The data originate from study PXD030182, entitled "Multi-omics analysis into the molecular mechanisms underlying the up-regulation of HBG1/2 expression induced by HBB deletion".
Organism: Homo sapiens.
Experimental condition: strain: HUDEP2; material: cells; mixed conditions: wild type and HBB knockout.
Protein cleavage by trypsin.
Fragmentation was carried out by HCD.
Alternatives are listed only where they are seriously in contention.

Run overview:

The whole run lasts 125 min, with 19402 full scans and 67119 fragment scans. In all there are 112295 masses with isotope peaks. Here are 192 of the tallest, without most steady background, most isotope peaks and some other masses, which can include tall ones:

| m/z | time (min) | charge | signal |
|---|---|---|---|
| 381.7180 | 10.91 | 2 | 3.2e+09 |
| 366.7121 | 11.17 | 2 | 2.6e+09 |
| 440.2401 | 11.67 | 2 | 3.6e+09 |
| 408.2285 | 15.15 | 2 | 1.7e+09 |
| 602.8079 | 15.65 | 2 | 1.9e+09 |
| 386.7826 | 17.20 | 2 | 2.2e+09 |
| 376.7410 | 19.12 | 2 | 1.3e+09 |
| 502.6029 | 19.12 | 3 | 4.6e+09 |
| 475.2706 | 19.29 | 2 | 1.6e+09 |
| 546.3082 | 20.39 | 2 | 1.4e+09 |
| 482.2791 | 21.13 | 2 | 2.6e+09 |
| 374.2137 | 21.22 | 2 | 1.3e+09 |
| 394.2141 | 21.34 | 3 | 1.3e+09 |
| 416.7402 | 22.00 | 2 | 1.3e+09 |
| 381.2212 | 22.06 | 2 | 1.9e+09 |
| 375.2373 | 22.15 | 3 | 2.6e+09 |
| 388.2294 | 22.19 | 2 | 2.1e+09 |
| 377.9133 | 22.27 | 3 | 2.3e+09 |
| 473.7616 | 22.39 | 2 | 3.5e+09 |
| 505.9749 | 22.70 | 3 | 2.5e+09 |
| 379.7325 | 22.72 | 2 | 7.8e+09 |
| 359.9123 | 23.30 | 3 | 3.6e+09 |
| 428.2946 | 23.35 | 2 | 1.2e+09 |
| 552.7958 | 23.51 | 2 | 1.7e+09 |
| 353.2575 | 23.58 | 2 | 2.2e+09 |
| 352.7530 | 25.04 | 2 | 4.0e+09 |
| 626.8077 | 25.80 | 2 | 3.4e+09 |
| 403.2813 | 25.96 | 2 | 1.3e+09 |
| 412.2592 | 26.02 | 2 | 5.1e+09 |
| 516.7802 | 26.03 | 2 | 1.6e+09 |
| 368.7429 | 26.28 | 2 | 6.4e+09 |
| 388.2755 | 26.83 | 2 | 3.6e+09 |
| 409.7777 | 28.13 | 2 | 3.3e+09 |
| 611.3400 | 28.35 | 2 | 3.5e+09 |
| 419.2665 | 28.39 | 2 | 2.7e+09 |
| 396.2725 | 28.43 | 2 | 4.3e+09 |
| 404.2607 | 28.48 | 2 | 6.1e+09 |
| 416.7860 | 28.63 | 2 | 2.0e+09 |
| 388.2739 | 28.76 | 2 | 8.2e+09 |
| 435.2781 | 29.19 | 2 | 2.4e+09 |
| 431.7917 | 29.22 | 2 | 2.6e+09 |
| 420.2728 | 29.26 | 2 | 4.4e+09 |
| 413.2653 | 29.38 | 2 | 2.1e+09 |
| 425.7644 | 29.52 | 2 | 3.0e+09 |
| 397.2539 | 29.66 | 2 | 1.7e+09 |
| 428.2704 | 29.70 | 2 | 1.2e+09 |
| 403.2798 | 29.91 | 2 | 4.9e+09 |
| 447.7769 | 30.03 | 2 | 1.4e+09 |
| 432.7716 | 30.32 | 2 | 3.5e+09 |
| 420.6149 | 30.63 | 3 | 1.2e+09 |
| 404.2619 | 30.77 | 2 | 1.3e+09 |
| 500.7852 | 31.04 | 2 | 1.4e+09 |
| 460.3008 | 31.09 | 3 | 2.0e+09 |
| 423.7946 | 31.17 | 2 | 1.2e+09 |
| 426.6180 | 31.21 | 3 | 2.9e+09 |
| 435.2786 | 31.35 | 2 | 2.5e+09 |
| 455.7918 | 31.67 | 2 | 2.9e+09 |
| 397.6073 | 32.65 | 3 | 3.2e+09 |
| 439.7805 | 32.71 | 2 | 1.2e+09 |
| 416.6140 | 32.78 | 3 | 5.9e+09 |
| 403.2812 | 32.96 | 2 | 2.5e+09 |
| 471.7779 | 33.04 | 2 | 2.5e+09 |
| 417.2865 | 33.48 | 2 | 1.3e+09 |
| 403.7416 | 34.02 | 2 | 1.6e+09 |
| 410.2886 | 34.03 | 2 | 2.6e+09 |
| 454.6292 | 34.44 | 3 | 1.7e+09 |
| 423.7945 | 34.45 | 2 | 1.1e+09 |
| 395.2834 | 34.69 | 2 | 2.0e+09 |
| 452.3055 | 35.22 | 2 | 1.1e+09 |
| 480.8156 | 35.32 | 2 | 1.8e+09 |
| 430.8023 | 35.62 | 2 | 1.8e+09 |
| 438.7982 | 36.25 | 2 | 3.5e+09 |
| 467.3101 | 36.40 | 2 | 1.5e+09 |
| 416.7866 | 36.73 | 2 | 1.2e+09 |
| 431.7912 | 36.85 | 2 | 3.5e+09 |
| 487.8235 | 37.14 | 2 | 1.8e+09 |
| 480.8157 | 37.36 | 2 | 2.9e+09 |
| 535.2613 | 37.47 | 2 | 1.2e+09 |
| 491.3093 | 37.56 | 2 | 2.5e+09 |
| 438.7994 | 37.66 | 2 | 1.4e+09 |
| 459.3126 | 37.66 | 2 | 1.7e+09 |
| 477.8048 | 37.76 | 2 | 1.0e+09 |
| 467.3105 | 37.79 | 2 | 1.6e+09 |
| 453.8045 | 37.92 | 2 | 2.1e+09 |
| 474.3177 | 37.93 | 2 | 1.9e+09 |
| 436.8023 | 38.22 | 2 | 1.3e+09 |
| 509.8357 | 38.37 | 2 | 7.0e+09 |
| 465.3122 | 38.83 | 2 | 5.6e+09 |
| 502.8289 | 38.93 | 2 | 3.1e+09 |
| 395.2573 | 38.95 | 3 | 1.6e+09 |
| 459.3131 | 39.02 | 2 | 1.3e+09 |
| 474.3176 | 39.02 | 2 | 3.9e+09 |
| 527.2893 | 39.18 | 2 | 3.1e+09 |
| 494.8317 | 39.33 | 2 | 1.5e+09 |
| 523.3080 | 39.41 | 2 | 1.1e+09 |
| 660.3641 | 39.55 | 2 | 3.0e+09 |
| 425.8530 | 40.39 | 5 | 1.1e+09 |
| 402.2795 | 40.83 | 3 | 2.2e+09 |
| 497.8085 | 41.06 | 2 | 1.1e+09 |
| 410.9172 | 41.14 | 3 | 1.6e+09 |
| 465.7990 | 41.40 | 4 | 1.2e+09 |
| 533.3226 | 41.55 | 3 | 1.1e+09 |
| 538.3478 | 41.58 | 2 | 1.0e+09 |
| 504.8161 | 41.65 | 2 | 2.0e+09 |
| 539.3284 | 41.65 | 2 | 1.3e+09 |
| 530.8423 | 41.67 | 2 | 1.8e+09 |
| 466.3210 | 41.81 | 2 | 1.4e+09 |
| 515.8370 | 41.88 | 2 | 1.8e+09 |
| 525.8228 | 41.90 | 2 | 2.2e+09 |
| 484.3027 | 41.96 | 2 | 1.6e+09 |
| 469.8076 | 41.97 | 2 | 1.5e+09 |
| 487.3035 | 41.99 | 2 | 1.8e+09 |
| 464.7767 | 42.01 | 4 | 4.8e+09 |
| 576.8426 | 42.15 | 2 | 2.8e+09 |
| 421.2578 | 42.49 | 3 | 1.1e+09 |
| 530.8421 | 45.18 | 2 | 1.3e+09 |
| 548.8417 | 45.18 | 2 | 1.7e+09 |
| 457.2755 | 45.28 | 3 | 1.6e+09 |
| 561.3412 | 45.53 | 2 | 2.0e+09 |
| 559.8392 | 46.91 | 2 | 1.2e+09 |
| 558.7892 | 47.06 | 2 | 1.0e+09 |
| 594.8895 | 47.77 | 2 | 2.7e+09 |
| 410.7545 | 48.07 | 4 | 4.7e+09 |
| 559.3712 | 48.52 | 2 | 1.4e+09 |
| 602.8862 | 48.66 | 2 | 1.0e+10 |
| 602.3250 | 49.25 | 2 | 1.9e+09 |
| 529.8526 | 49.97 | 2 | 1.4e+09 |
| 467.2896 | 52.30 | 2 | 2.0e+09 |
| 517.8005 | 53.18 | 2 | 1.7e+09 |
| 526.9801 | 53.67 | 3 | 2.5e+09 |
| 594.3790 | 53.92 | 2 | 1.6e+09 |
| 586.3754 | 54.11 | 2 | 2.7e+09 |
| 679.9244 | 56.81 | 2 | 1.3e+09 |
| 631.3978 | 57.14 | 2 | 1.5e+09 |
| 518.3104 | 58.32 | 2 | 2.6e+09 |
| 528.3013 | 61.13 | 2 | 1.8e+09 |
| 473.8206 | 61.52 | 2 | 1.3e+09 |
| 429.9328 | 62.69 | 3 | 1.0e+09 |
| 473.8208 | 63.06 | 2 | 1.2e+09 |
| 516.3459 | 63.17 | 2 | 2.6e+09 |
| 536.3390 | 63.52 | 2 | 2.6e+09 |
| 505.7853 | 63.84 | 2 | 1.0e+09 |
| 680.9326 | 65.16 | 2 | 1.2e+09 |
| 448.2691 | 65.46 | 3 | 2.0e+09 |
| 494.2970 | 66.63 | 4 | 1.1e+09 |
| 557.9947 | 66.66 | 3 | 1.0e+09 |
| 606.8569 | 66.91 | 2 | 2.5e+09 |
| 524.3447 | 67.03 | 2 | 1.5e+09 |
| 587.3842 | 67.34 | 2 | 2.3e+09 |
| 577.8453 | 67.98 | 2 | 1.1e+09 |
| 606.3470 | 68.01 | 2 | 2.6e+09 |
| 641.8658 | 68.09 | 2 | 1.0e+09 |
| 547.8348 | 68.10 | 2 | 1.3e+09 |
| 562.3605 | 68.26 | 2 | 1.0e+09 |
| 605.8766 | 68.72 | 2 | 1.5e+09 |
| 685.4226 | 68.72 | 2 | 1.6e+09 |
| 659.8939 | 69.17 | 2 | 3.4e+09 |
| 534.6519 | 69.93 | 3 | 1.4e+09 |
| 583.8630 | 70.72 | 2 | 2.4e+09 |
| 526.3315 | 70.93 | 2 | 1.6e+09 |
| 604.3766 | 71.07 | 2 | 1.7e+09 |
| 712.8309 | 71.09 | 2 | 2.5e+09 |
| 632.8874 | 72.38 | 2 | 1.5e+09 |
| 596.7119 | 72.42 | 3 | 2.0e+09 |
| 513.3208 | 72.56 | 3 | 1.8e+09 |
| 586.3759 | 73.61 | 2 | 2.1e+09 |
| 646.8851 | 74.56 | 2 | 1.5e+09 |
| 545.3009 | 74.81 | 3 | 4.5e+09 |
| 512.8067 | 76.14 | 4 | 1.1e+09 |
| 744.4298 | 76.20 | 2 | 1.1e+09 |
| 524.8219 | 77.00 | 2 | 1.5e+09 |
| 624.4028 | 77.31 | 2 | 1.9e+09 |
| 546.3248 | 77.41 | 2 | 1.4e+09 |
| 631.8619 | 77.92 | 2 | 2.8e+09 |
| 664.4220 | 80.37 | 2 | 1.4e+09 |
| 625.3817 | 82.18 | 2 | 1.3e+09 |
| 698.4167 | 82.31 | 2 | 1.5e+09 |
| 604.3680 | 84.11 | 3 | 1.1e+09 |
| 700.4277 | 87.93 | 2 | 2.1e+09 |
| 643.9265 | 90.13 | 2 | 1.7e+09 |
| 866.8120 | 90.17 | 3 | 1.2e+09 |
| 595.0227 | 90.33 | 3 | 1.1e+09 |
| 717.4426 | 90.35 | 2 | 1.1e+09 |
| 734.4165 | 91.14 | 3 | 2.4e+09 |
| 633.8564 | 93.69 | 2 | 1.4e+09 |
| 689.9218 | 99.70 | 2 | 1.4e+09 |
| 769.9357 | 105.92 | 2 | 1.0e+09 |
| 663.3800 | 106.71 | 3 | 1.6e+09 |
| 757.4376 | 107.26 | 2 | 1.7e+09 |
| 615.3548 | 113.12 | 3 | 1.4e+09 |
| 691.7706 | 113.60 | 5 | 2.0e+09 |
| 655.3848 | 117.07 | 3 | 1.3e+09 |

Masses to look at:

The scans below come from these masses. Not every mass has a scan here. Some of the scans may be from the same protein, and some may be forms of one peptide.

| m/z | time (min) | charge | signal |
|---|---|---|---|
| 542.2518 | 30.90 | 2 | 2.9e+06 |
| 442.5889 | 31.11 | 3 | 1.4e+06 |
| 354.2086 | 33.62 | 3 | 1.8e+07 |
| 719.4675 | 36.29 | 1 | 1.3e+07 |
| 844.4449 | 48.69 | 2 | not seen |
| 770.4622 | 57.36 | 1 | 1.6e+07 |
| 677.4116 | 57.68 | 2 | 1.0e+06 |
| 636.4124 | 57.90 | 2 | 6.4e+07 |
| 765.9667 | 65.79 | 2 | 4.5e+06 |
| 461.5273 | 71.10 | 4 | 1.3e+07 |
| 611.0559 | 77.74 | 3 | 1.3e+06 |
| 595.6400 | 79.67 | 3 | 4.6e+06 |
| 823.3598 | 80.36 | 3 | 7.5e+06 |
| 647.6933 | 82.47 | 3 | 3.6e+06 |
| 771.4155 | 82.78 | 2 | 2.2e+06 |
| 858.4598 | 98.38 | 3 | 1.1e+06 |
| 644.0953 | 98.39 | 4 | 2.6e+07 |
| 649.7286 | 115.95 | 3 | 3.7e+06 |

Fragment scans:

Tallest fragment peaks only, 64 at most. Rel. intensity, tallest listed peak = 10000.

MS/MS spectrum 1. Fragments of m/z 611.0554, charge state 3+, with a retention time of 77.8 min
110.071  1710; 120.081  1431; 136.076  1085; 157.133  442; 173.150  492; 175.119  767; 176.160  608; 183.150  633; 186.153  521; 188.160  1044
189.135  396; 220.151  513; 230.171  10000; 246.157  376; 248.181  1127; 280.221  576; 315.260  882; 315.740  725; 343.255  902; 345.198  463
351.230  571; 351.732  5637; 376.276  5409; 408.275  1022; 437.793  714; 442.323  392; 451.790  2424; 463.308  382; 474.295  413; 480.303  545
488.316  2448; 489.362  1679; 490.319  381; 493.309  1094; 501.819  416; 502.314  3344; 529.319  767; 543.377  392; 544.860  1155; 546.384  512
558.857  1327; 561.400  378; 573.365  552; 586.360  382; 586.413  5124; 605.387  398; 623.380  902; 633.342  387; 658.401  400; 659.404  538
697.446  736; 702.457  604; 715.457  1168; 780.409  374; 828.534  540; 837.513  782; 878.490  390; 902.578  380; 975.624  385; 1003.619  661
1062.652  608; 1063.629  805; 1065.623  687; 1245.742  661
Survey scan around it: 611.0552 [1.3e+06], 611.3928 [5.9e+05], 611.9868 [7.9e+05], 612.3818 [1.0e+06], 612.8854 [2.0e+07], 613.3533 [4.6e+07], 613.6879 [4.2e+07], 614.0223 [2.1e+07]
Rank 1: (+229.16)-K(+229.16)DLSTIEPLK(+229.16)
Reliability: toss-up
Also possible: (+229.16)-K(+229.16)DISTLEPLK(+229.16) (toss-up)
I/L variants: identical fragment masses.
Peaks accounted for (top candidate): cleaved tag at 230.171, b2^2 at 351.732, y1 at 376.276, y3 at 586.413, b5^2 at 502.314, b4^2 at 451.790, y2 at 489.362, b6^2 at 558.857, y4 at 715.457, b5-18^2 at 493.309, b3^2 at 408.275, b7^2 at 623.380, y4-18 at 697.446, b7 at 1245.742, b5 at 1003.619, b2 at 702.457, y5 at 828.534, precursor-17^3 at 605.387, a5 at 975.624, b4 at 902.578

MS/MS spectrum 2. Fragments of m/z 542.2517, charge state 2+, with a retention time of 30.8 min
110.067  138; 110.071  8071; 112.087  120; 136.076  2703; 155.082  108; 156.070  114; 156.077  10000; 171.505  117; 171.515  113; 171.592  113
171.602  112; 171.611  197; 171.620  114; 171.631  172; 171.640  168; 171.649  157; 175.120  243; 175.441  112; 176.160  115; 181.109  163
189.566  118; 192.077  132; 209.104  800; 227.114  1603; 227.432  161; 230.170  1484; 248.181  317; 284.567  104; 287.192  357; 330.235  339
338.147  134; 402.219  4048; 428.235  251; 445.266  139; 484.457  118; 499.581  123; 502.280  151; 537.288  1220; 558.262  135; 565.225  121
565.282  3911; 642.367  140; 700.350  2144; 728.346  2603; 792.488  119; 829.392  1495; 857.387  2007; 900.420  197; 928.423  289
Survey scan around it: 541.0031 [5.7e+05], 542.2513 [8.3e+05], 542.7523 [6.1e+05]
Rank 1: (+229.16)-GDYYEAH
Reliability: near certain
Also possible: n/a
Peaks accounted for: y1 at 156.077, immonium H at 110.071, b2 at 402.219, b3 at 565.282, immonium Y at 136.076, b4 at 728.346, a4 at 700.350, b5 at 857.387, y2 at 227.114, a5 at 829.392, cleaved tag at 230.170, a3 at 537.288, y2-18 at 209.104, b1 at 287.192, b6 at 928.423, y3-18 at 338.147

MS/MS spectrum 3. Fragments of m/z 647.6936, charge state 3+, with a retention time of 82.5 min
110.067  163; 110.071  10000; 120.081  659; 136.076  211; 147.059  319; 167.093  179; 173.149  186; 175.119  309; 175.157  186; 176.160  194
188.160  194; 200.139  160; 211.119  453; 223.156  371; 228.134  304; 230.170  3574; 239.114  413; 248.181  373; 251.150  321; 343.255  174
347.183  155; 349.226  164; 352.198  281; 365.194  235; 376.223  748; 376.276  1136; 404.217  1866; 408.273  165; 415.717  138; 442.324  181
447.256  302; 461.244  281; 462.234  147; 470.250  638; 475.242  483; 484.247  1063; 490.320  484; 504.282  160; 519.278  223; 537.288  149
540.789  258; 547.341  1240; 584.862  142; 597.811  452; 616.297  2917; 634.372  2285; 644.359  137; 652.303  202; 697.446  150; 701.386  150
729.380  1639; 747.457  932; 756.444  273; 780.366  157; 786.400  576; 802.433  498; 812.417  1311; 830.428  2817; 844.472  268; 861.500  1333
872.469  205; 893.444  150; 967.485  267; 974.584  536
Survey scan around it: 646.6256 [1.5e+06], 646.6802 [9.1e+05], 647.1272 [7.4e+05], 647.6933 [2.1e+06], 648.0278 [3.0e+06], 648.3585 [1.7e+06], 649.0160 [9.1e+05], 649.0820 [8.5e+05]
Rank 1: [+229.1629]-C[+71.0371]PN[+0.9840]LTHLNLSGNK[+229.1629]
Reliability: very likely
Also possible: n/a
Peaks accounted for: immonium H at 110.071, cleaved tag at 230.170, b3 at 616.297, b5 at 830.428, y4 at 634.372, b1 at 404.217, b4 at 729.380, y6 at 861.500, b5-18 at 812.417, y3 at 547.341, y1 at 376.276, b6^2 at 484.247, y5 at 747.457, a1 at 376.223, y7 at 974.584, a5 at 802.433, y2 at 490.320, b6-18^2 at 475.242, int(TH-28) at 211.119, b8^2 at 597.811, int(TH) at 239.114, int(HL-28) at 223.156, int(HL) at 251.150, int(LN) at 228.134, int(LTH) at 352.198, y6-17 at 844.472, b6 at 967.485, b7^2 at 540.789, int(HLN) at 365.194, int(LN-28) at 200.139, a4 at 701.386

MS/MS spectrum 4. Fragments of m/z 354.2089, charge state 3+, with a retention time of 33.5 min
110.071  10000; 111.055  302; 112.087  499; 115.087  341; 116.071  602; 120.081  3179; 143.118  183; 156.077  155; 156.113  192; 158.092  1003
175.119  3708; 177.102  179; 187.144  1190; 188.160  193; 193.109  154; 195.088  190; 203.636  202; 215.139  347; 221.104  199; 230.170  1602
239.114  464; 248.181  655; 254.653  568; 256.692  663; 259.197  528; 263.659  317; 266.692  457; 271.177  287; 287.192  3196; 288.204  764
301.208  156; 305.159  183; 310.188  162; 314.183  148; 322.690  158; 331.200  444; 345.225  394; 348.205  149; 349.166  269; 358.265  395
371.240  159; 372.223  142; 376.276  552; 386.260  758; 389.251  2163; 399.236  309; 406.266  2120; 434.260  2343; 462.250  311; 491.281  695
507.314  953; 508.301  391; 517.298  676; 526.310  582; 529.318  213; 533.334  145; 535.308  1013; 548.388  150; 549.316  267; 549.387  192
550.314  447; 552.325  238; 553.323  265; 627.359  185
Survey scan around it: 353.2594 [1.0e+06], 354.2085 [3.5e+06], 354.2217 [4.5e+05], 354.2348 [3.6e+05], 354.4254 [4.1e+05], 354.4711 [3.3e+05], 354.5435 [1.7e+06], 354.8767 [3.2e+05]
Rank 1: (+229.16)-GFTHTLR
Reliability: near certain
Also possible: n/a
Peaks accounted for: immonium H at 110.071, y1 at 175.119, b1 at 287.192, immonium F at 120.081, b2 at 434.260, y3 at 389.251, a2 at 406.266, cleaved tag at 230.170, int(TL-28) at 187.144, b3 at 535.308, y1-17 at 158.092, a3 at 507.314, y2 at 288.204, b3-18 at 517.298, y4 at 526.310, y4-18^2 at 254.653, a1 at 259.197, immonium R-17 at 112.087, int(TH) at 239.114, y4-18 at 508.301, int(TL) at 215.139, y4^2 at 263.659, y2-17 at 271.177, int(TH-18) at 221.104, y5 at 627.359, y3-18 at 371.240, precursor-18^3 at 348.205, y5^2 at 314.183, y3-17 at 372.223

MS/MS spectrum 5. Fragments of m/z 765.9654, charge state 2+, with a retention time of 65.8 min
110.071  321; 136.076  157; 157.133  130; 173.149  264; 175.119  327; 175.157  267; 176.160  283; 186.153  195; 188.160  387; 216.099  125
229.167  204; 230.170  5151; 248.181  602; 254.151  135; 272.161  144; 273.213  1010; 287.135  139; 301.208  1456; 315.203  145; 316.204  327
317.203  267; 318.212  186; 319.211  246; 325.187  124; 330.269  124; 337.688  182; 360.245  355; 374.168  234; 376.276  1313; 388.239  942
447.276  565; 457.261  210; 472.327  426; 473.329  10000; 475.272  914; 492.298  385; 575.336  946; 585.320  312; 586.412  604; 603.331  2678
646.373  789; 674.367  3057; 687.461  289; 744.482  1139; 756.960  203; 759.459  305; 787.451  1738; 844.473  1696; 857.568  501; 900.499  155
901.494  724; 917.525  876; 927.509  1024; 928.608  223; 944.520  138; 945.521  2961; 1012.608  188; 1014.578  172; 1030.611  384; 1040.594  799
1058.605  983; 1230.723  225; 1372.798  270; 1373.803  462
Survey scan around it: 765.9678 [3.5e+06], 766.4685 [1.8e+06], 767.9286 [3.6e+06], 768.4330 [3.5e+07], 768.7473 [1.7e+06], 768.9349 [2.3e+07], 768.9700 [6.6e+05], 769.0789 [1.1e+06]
Rank 1: (+229.16)-ASSQALGTIPK(+229.16)
Reliability: near certain
Also possible: n/a
Peaks accounted for: y2 at 473.329, cleaved tag at 230.170, b5 at 674.367, b8 at 945.521, b4 at 603.331, b6 at 787.451, b7 at 844.473, b1 at 301.208, y1 at 376.276, y5 at 744.482, b8-18 at 927.509, a1 at 273.213, b9 at 1058.605, a4 at 575.336, b2 at 388.239, b3 at 475.272, a8 at 917.525, b9-18 at 1040.594, a5 at 646.373, y3 at 586.412, a3 at 447.276, y6 at 857.568, a9 at 1030.611, a2 at 360.245, b4-18 at 585.320, a6 at 759.459, y4 at 687.461, int(SSQA) at 374.168, y10 at 1230.723, y7 at 928.608, b3-18 at 457.261, precursor-18^2 at 756.960, int(LGT) at 272.161, int(SQA) at 287.135, int(LGT-18) at 254.151, int(SQ) at 216.099

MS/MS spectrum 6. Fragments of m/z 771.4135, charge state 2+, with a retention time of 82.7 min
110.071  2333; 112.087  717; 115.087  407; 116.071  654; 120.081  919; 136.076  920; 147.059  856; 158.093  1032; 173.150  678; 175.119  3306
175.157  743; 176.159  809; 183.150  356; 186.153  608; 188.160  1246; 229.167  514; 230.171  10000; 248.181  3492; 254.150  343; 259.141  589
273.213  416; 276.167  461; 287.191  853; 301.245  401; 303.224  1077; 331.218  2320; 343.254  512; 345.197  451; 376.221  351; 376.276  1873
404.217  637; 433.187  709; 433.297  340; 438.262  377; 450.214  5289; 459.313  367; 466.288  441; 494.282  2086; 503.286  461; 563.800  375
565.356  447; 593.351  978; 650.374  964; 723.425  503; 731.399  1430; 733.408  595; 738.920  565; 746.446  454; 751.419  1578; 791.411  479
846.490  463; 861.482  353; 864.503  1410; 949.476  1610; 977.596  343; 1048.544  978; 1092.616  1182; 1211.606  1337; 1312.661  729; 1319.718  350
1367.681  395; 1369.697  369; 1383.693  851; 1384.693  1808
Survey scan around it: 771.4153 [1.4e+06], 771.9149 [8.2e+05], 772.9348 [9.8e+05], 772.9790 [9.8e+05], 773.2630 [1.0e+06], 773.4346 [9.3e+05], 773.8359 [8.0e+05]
Rank 1: [+229.1629]-TYVGTLLDC[+71.0371]TR
Reliability: very likely
Also possible: n/a
Peaks accounted for: cleaved tag at 230.171, y3 at 450.214, y1 at 175.119, b1 at 331.218, b2 at 494.282, y8 at 949.476, b5 at 751.419, b6 at 864.503, y10 at 1211.606, b8 at 1092.616, a1 at 303.224, y1-17 at 158.093, b3 at 593.351, y9 at 1048.544, b4 at 650.374, immonium Y at 136.076, immonium R-17 at 112.087, y3-17 at 433.187, b5-18 at 733.408, y2-17 at 259.141, a5 at 723.425, y6 at 791.411, b6-18 at 846.490, y2 at 276.167, a3 at 565.356, a2 at 466.288, b7 at 977.596

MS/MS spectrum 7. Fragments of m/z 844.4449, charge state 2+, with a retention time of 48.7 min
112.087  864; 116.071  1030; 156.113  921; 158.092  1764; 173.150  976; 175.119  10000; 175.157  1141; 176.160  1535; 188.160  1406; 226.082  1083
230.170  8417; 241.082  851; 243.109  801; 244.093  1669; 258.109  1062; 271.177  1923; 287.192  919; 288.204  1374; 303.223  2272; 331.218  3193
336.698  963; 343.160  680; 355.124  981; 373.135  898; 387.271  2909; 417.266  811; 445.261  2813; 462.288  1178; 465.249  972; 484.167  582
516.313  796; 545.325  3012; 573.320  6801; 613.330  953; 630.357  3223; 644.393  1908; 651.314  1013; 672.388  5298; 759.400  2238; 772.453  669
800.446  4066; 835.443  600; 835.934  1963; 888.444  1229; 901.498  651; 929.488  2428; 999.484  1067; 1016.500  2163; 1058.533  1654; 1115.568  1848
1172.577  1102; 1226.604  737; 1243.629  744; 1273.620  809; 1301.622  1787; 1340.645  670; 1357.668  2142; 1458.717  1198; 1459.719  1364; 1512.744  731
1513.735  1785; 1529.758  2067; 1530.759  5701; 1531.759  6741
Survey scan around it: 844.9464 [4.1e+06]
Rank 1: (+229.16)-TNQVQEENEVLR
Reliability: near certain
Also possible: n/a
Peaks accounted for: y1 at 175.119, cleaved tag at 230.170, b3 at 573.320, b4 at 672.388, b5 at 800.446, y5 at 630.357, b1 at 331.218, a3 at 545.325, y3 at 387.271, b2 at 445.261, b6 at 929.488, a1 at 303.223, y6 at 759.400, y8 at 1016.500, y11 at 1357.668, precursor-17^2 at 835.934, y2-17 at 271.177, a4 at 644.393, y9 at 1115.568, b9 at 1301.622, y1-17 at 158.092, int(EN) at 244.093, b7 at 1058.533, y2 at 288.204, y7 at 888.444, b8 at 1172.577, int(EN-18) at 226.082, y8-17 at 999.484, int(QE) at 258.109, int(EEN-18) at 355.124, y5-17 at 613.330, int(EEN) at 373.135, immonium R-17 at 112.087, a2 at 417.266, a9 at 1273.620, int(NQ) at 243.109, y4 at 516.313, y10 at 1243.629, y10-17 at 1226.604, int(NEV) at 343.160, y11-17 at 1340.645, a5 at 772.453, a6 at 901.498, precursor-18^2 at 835.443

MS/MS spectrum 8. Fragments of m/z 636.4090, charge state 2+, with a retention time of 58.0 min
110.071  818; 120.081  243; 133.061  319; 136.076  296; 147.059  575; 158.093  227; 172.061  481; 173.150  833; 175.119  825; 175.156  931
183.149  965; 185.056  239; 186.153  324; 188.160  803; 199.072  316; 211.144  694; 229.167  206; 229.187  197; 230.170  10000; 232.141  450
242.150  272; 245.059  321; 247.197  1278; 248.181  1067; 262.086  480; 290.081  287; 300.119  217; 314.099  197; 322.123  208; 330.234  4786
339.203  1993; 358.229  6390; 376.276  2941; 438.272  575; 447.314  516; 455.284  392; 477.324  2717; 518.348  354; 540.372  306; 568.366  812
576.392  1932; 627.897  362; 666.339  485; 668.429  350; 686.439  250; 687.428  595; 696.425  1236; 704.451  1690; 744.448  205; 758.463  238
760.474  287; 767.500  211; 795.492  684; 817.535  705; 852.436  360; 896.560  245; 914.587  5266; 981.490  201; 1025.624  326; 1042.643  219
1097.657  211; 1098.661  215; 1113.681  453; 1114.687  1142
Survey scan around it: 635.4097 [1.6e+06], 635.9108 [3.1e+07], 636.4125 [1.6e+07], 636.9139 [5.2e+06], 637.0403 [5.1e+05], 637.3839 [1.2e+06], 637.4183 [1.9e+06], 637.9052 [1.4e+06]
Rank 1: (+229.16)-QPLQVTK(+229.16)
Reliability: near certain
Also possible: n/a
Peaks accounted for: cleaved tag at 230.170, b1 at 358.229, y6 at 914.587, a1 at 330.234, y1 at 376.276, y2 at 477.324, int(PLQ) at 339.203, y3 at 576.392, y4 at 704.451, b4 at 696.425, int(PL-28) at 183.149, b3 at 568.366, y5 at 817.535, int(PL) at 211.144, b5 at 795.492, y4-17 at 687.428, int(PLQV) at 438.272, b2 at 455.284, precursor-17^2 at 627.897, a4 at 668.429, a3 at 540.372, int(LQ) at 242.150, y4-18 at 686.439, a5 at 767.500

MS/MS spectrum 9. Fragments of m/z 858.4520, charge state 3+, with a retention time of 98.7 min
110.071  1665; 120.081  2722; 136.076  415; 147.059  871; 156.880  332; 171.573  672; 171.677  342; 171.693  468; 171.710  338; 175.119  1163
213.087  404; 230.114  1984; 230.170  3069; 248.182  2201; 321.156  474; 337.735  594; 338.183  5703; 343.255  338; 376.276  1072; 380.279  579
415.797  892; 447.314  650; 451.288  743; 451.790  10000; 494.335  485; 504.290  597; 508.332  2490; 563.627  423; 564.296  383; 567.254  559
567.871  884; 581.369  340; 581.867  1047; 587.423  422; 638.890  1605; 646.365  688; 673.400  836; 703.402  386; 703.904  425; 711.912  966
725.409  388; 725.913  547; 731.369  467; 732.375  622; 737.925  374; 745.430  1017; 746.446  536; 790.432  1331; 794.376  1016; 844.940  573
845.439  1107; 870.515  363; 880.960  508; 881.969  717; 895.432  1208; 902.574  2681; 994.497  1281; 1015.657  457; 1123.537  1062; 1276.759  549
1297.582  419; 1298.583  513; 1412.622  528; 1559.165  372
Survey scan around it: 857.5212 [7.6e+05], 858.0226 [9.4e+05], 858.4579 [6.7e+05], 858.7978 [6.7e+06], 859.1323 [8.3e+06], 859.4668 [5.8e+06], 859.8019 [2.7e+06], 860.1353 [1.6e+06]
Rank 1: [+229.1629]-K[+229.1629]SLDLFNC[+71.0371]EVTNLNDYR
Reliability: very likely
Also possible: n/a
Peaks accounted for: b4^2 at 451.790, y2 at 338.183, cleaved tag at 230.170, immonium F at 120.081, b4 at 902.574, b5^2 at 508.332, b7^2 at 638.890, b9^2 at 790.432, y8 at 994.497, y7 at 895.432, y1 at 175.119, y9 at 1123.537, b6^2 at 581.867, y6 at 794.376, b11-17^2 at 881.969, b2^2 at 337.735, y4 at 567.254, b7 at 1276.759, b8^2 at 725.913, y10 13C at 1298.583, y2-17 at 321.156, b5 at 1015.657, b1 at 587.423, y10 at 1297.582, immonium Y at 136.076

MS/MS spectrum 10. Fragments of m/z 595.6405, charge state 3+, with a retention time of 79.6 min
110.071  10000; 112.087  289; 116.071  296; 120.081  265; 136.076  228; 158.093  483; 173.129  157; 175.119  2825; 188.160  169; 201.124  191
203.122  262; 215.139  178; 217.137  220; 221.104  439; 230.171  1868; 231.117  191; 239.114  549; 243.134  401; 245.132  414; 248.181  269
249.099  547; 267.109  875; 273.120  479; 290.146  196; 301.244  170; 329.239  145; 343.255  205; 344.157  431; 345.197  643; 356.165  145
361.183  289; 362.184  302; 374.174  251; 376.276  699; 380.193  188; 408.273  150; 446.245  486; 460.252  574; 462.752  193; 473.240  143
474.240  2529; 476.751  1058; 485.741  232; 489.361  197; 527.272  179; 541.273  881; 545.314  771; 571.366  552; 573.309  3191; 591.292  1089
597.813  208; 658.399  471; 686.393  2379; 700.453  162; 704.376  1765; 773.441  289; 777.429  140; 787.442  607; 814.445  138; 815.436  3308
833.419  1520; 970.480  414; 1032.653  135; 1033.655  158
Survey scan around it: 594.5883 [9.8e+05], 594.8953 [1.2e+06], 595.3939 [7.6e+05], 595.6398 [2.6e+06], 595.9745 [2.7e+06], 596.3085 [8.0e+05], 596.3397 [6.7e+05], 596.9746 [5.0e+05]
Rank 1: (+229.16)-DEVLEHELMVADR
Reliability: near certain
Also possible: n/a
Peaks accounted for: immonium H at 110.071, b5 at 815.436, b3 at 573.309, y1 at 175.119, b2 at 474.240, b4 at 686.393, cleaved tag at 230.171, y6 at 704.376, y7 at 833.419, y5 at 591.292, b6^2 at 476.751, b7^2 at 541.273, int(EH) at 267.109, a3 at 545.314, b1 at 345.197, a5 at 787.442, y4 at 460.252, int(EH-28) at 239.114, int(EH-18) at 249.099, a2 at 446.245, y1-17 at 158.093, y2-17 at 273.120, a4 at 658.399, y3-17 at 344.157, y8 at 970.480, int(LM) at 245.132, int(LE) at 243.134, int(LEH-18) at 362.184, immonium R-17 at 112.087, y3 at 361.183, int(MV-28) at 203.122, int(ELM) at 374.174, y8^2 at 485.741, int(LM-28) at 217.137, b8^2 at 597.813, y2 at 290.146, int(MV) at 231.117, int(LEH) at 380.193, int(LE-28) at 215.139, int(ELM-18) at 356.165, int(ELMV) at 473.240

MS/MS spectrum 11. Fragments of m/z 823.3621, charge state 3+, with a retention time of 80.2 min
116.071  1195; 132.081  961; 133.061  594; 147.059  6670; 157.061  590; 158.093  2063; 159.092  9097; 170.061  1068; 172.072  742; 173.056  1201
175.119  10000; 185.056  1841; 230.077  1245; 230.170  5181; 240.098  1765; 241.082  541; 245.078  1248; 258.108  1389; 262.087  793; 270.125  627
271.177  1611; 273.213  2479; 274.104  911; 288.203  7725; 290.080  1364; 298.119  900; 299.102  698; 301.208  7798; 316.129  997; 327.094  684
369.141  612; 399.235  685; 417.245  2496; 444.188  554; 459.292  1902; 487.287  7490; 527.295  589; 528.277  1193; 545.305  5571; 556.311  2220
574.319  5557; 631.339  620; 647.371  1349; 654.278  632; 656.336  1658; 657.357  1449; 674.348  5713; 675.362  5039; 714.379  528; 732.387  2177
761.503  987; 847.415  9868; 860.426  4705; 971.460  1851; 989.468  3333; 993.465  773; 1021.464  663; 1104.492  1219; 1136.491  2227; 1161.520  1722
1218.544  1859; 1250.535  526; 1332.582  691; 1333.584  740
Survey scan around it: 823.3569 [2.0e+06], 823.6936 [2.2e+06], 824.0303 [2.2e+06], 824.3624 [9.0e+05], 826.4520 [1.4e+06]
Rank 1: [+229.1629]-AWSTGDC[+71.0371]DNGGDEWEQEIR
Reliability: very likely
Also possible: n/a
Peaks accounted for: y1 at 175.119, b6 at 847.415, immonium W at 159.092, b1 at 301.208, y2 at 288.203, b2 at 487.287, y5 at 674.348, y4 at 545.305, b3 at 574.319, cleaved tag at 230.170, b4 at 675.362, y6 at 860.426, y7 at 989.468, y3 at 417.245, a1 at 273.213, b8 at 1136.491, b3-18 at 556.311, b5 at 732.387, y1-17 at 158.093, a2 at 459.292, y10 at 1218.544, y7-18 at 971.460, int(EQ-18) at 240.098, y9 at 1161.520, y5-18 at 656.336, y2-17 at 271.177, b4-18 at 657.357, int(EQ) at 258.108, int(DC[+71.0371]) at 290.080, a4 at 647.371, int(DE) at 245.078, int(DN) at 230.077, y8 at 1104.492, int(GD) at 173.056, y4-17 at 528.277, int(EW) at 316.129, int(TGD) at 274.104, int(EW-18) at 298.119, int(DC[+71.0371]-28) at 262.087, a7 at 993.465, int(NG) at 172.072, y11 13C at 1333.584, y11 at 1332.582, y3-18 at 399.235, b7 at 1021.464, y4-18 at 527.295, int(WEQ) at 444.188, b5-18 at 714.379, b9 at 1250.535

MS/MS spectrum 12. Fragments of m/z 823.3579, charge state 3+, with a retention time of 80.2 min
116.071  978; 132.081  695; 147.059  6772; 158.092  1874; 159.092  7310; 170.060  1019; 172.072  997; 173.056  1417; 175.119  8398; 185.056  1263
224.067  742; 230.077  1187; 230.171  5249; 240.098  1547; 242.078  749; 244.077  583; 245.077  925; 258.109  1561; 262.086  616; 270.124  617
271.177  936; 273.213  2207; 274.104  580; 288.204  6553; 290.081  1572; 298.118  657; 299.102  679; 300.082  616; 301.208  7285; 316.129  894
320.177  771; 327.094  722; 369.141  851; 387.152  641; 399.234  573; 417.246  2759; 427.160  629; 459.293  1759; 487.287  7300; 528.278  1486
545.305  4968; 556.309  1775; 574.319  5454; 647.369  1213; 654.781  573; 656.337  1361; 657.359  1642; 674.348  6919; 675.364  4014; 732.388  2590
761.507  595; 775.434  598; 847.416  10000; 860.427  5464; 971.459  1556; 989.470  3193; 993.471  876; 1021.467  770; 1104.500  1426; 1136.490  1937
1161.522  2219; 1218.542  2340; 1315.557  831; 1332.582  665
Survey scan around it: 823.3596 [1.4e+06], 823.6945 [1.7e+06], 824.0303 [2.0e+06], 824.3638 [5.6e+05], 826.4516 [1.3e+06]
The same precursor as scan 11 and at about the same time. The peaks in common include scan 11's y4, y5, y6, y7, y8, y9, y10 and y11.
Rank 1: [+229.1629]-AWSTGDC[+71.0371]DNGGDEWEQEIR
Reliability: very likely
Also possible: n/a
Peaks accounted for: b6 at 847.416, y1 at 175.119, immonium W at 159.092, b2 at 487.287, b1 at 301.208, y5 at 674.348, y2 at 288.204, y6 at 860.427, b3 at 574.319, cleaved tag at 230.171, y4 at 545.305, b4 at 675.364, y7 at 989.470, y3 at 417.246, b5 at 732.388, y10 at 1218.542, y9 at 1161.522, a1 at 273.213, b8 at 1136.490, y1-17 at 158.092, b3-18 at 556.309, a2 at 459.293, b4-18 at 657.359, int(DC[+71.0371]) at 290.081, int(EQ) at 258.109, y7-18 at 971.459, int(EQ-18) at 240.098, y4-17 at 528.278, y8 at 1104.500, int(GD) at 173.056, y5-18 at 656.337, a4 at 647.369, int(DN) at 230.077, int(NG) at 172.072, y2-17 at 271.177, int(DE) at 245.077, int(EW) at 316.129, a7 at 993.471, int(EQE-18) at 369.141, y11-17 at 1315.557, b7 at 1021.467, y11 at 1332.582, int(EW-18) at 298.118, int(EQE) at 387.152, int(DC[+71.0371]-28) at 262.086, int(TGD) at 274.104, y3-18 at 399.234

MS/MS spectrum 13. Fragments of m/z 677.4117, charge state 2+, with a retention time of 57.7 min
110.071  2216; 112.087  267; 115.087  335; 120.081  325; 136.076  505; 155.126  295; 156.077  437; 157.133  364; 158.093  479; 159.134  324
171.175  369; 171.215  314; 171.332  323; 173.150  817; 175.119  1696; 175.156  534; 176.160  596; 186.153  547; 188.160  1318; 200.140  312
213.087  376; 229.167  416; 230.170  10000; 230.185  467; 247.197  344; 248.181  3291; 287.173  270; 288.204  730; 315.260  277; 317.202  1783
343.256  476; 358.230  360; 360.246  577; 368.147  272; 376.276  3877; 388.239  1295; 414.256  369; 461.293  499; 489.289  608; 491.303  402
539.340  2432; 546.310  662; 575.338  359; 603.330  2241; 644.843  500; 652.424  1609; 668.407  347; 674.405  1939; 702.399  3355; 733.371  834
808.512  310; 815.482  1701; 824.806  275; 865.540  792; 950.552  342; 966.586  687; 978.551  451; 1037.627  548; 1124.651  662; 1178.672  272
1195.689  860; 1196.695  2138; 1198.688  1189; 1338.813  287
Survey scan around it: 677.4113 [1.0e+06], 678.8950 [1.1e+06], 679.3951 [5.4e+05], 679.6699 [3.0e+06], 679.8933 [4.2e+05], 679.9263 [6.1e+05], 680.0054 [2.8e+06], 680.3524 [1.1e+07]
Rank 1: (+229.16)-SATGGVIYK(+229.16)
Reliability: near certain
Also possible: n/a
Peaks accounted for: cleaved tag at 230.170, y1 at 376.276, b6 at 702.399, y2 at 539.340, b5 at 603.330, a6 at 674.405, b1 at 317.202, b7 at 815.482, y3 at 652.424, b2 at 388.239, y6 at 865.540, y7 at 966.586, b4 at 546.310, b3 at 489.289, a2 at 360.246, y8 at 1037.627, immonium Y at 136.076, a3 at 461.293, b8 at 978.551, a5 at 575.338, precursor-18^2 at 668.407, a8 at 950.552, y5 at 808.512

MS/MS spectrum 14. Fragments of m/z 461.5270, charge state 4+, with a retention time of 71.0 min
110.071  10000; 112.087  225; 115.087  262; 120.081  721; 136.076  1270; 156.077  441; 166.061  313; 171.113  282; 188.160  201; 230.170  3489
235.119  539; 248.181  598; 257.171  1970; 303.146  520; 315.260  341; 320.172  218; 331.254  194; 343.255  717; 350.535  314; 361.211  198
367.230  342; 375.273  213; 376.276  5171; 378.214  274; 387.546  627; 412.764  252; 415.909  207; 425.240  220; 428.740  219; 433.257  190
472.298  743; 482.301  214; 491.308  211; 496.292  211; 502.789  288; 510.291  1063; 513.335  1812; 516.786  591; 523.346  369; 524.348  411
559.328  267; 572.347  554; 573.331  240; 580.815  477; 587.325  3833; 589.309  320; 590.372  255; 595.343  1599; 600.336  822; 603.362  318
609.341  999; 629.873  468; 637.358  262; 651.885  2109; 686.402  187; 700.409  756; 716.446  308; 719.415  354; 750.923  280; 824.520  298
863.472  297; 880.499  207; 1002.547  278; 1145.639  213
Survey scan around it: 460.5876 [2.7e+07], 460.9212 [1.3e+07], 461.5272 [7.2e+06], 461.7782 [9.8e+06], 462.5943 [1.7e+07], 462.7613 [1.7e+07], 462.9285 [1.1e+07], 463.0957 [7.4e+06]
Rank 1: (+229.16)-LEDIYRPTIHK(+229.16)
Reliability: near certain
Also possible: n/a
Peaks accounted for: immonium H at 110.071, y1 at 376.276, b3 at 587.325, cleaved tag at 230.170, y2^2 at 257.171, y2 at 513.335, immonium Y at 136.076, b6^2 at 510.291, b8^2 at 609.341, b8-18^2 at 600.336, b4 at 700.409, b2 at 472.298, b1 at 343.255, y7^2 at 572.347, a1 at 315.260, y5 at 824.520, b5 at 863.472, y10^2 at 750.923, b6-17 at 1002.547, a3 at 559.328, y5^2 at 412.764, immonium R-17 at 112.087, int(YR) at 320.172, y6-17^2 at 482.301, int(IYR) at 433.257, y9^2 at 686.402

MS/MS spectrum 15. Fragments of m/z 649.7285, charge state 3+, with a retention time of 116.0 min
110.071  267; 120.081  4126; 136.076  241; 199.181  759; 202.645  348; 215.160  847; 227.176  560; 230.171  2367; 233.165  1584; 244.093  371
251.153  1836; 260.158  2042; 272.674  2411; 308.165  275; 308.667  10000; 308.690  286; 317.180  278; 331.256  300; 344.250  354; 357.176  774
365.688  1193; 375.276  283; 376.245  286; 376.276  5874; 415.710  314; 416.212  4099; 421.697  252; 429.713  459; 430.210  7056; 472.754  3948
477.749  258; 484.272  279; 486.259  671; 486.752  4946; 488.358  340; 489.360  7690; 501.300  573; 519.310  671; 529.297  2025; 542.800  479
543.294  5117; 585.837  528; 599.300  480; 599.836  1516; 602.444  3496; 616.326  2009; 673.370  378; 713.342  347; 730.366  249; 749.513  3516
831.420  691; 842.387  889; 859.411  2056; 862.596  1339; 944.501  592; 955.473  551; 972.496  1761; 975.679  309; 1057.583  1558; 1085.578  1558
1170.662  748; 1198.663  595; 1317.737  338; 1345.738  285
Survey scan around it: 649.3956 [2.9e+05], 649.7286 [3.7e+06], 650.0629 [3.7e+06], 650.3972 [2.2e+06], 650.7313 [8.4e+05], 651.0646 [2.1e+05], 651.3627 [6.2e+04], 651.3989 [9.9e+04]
Rank 1: (+229.16)-RDN(+0.98)NELLLFILK(+229.16)
Reliability: near certain
Also possible: n/a
Peaks accounted for: b3^2 at 308.667, y2 at 489.360, b5^2 at 430.210, y1 at 376.276, b7^2 at 543.294, b6^2 at 486.752, immonium F at 120.081, y4 at 749.513, y3 at 602.444, cleaved tag at 230.171, b5 at 859.411, b3 at 616.326, b2^2 at 251.153, b6 at 972.496, a7 at 1057.583, b7 at 1085.578, b8^2 at 599.836, y5 at 862.596, b4^2 at 365.688, b5-17 at 842.387, b4-17^2 at 357.176, int(LL-28) at 199.181, a8 at 1170.662, a5 at 831.420, b8 at 1198.663, a6 at 944.501, b2 at 501.300, int(LL) at 227.176, b6-17 at 955.473, b3-17 at 599.300, b9^2 at 673.370, int(NE) at 244.093, b4-17 at 713.342, a9 at 1317.737, y6 at 975.679, b9 at 1345.738, b2-17 at 484.272, b6-18^2 at 477.749, b5-17^2 at 421.697, b4 at 730.366

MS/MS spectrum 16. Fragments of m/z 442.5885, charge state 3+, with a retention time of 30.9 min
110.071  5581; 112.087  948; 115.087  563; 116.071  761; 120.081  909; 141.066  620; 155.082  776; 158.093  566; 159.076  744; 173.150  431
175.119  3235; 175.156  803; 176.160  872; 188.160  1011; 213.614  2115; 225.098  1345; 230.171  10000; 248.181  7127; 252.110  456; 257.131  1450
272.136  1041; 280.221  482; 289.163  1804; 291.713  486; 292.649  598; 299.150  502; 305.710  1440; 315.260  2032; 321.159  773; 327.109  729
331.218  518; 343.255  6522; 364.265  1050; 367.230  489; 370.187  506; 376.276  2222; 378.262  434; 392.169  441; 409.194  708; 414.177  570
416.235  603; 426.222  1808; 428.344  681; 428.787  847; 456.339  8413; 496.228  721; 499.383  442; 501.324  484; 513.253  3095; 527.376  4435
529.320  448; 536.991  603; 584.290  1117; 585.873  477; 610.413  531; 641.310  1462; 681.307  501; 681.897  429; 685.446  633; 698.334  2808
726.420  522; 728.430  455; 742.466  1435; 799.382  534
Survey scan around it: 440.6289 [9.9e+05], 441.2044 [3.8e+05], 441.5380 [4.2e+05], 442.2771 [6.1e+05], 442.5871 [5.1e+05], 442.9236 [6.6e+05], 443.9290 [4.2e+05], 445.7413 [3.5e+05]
Rank 1: (+229.16)-ILATGGASHNR
Reliability: near certain
Also possible: n/a
Peaks accounted for: cleaved tag at 230.171, b2 at 456.339, b1 at 343.255, immonium H at 110.071, b3 at 527.376, y1 at 175.119, y4 at 513.253, y7 at 698.334, y3^2 at 213.614, a1 at 315.260, y3 at 426.222, y2 at 289.163, y6 at 641.310, y4^2 at 257.131, b6 at 742.466, int(SH) at 225.098, y5 at 584.290, y2-17 at 272.136, immonium R-17 at 112.087, y6^2 at 321.159, int(TG) at 159.076, y4-17 at 496.228, y3-17 at 409.194, a2 at 428.344, b5 at 685.446, int(TG-18) at 141.066, y5^2 at 292.649, y1-17 at 158.093, y8 at 799.382, b4-18 at 610.413, y7-17 at 681.307, int(HN) at 252.110, a3 at 499.383

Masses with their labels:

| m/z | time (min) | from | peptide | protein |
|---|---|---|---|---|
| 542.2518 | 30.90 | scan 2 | (+229.16)-GDYYEAH | GET4 |
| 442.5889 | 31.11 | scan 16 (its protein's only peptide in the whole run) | (+229.16)-ILATGGASHNR | XYLB (rests on one peptide) |
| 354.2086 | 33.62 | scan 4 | (+229.16)-GFTHTLR | WDR91 |
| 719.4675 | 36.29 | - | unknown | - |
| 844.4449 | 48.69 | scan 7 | (+229.16)-TNQVQEENEVLR | WDR91 |
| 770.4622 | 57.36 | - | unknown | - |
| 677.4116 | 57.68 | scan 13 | (+229.16)-SATGGVIYK(+229.16) | WDR91 |
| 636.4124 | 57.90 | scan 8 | (+229.16)-QPLQVTK(+229.16) | MCRS1 |
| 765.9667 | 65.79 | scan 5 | (+229.16)-ASSQALGTIPK(+229.16) | MCRS1 |
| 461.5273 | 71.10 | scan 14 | (+229.16)-LEDIYRPTIHK(+229.16) | WDR91 |
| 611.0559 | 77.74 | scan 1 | (+229.16)-K(+229.16)DLSTIEPLK(+229.16) (I or L uncertain) | ANP32A (or a close relative) |
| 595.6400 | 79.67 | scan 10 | (+229.16)-DEVLEHELMVADR | MCRS1 |
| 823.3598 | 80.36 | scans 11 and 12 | [+229.1629]-AWSTGDC[+71.0371]DNGGDEWEQEIR | CPPED1 |
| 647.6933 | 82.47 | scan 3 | [+229.1629]-C[+71.0371]PN[+0.9840]LTHLNLSGNK[+229.1629] | ANP32A |
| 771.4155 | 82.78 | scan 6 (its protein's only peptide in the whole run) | [+229.1629]-TYVGTLLDC[+71.0371]TR | ZNF609 (rests on one peptide) |
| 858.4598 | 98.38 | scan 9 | [+229.1629]-K[+229.1629]SLDLFNC[+71.0371]EVTNLNDYR | ANP32A (or a close relative) |
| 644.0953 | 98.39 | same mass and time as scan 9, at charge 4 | [+229.1629]-K[+229.1629]SLDLFNC[+71.0371]EVTNLNDYR | ANP32A (or a close relative) |
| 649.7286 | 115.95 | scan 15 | (+229.16)-RDN(+0.98)NELLLFILK(+229.16) | MCM2 |

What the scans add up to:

- Scans 1, 3 and 9: 3 peptides of Acidic leucine-rich nuclear phosphoprotein 32 family member A (ANP32A, P39687). These scans cover residues 87-99, 101-110 and 116-132 of its 249 residues. 2 of the peptides could also come from a close relative.
- Scans 4, 7, 13 and 14: 4 peptides of WD repeat-containing protein 91 (WDR91, A4D1P6). These scans cover residues 20-26, 76-86, 185-196 and 685-693 of its 747 residues.
- Scans 5, 8 and 10: 3 peptides of Microspherule protein 1 (MCRS1, Q96EZ8). These scans cover residues 34-44, 124-130 and 298-310 of its 462 residues.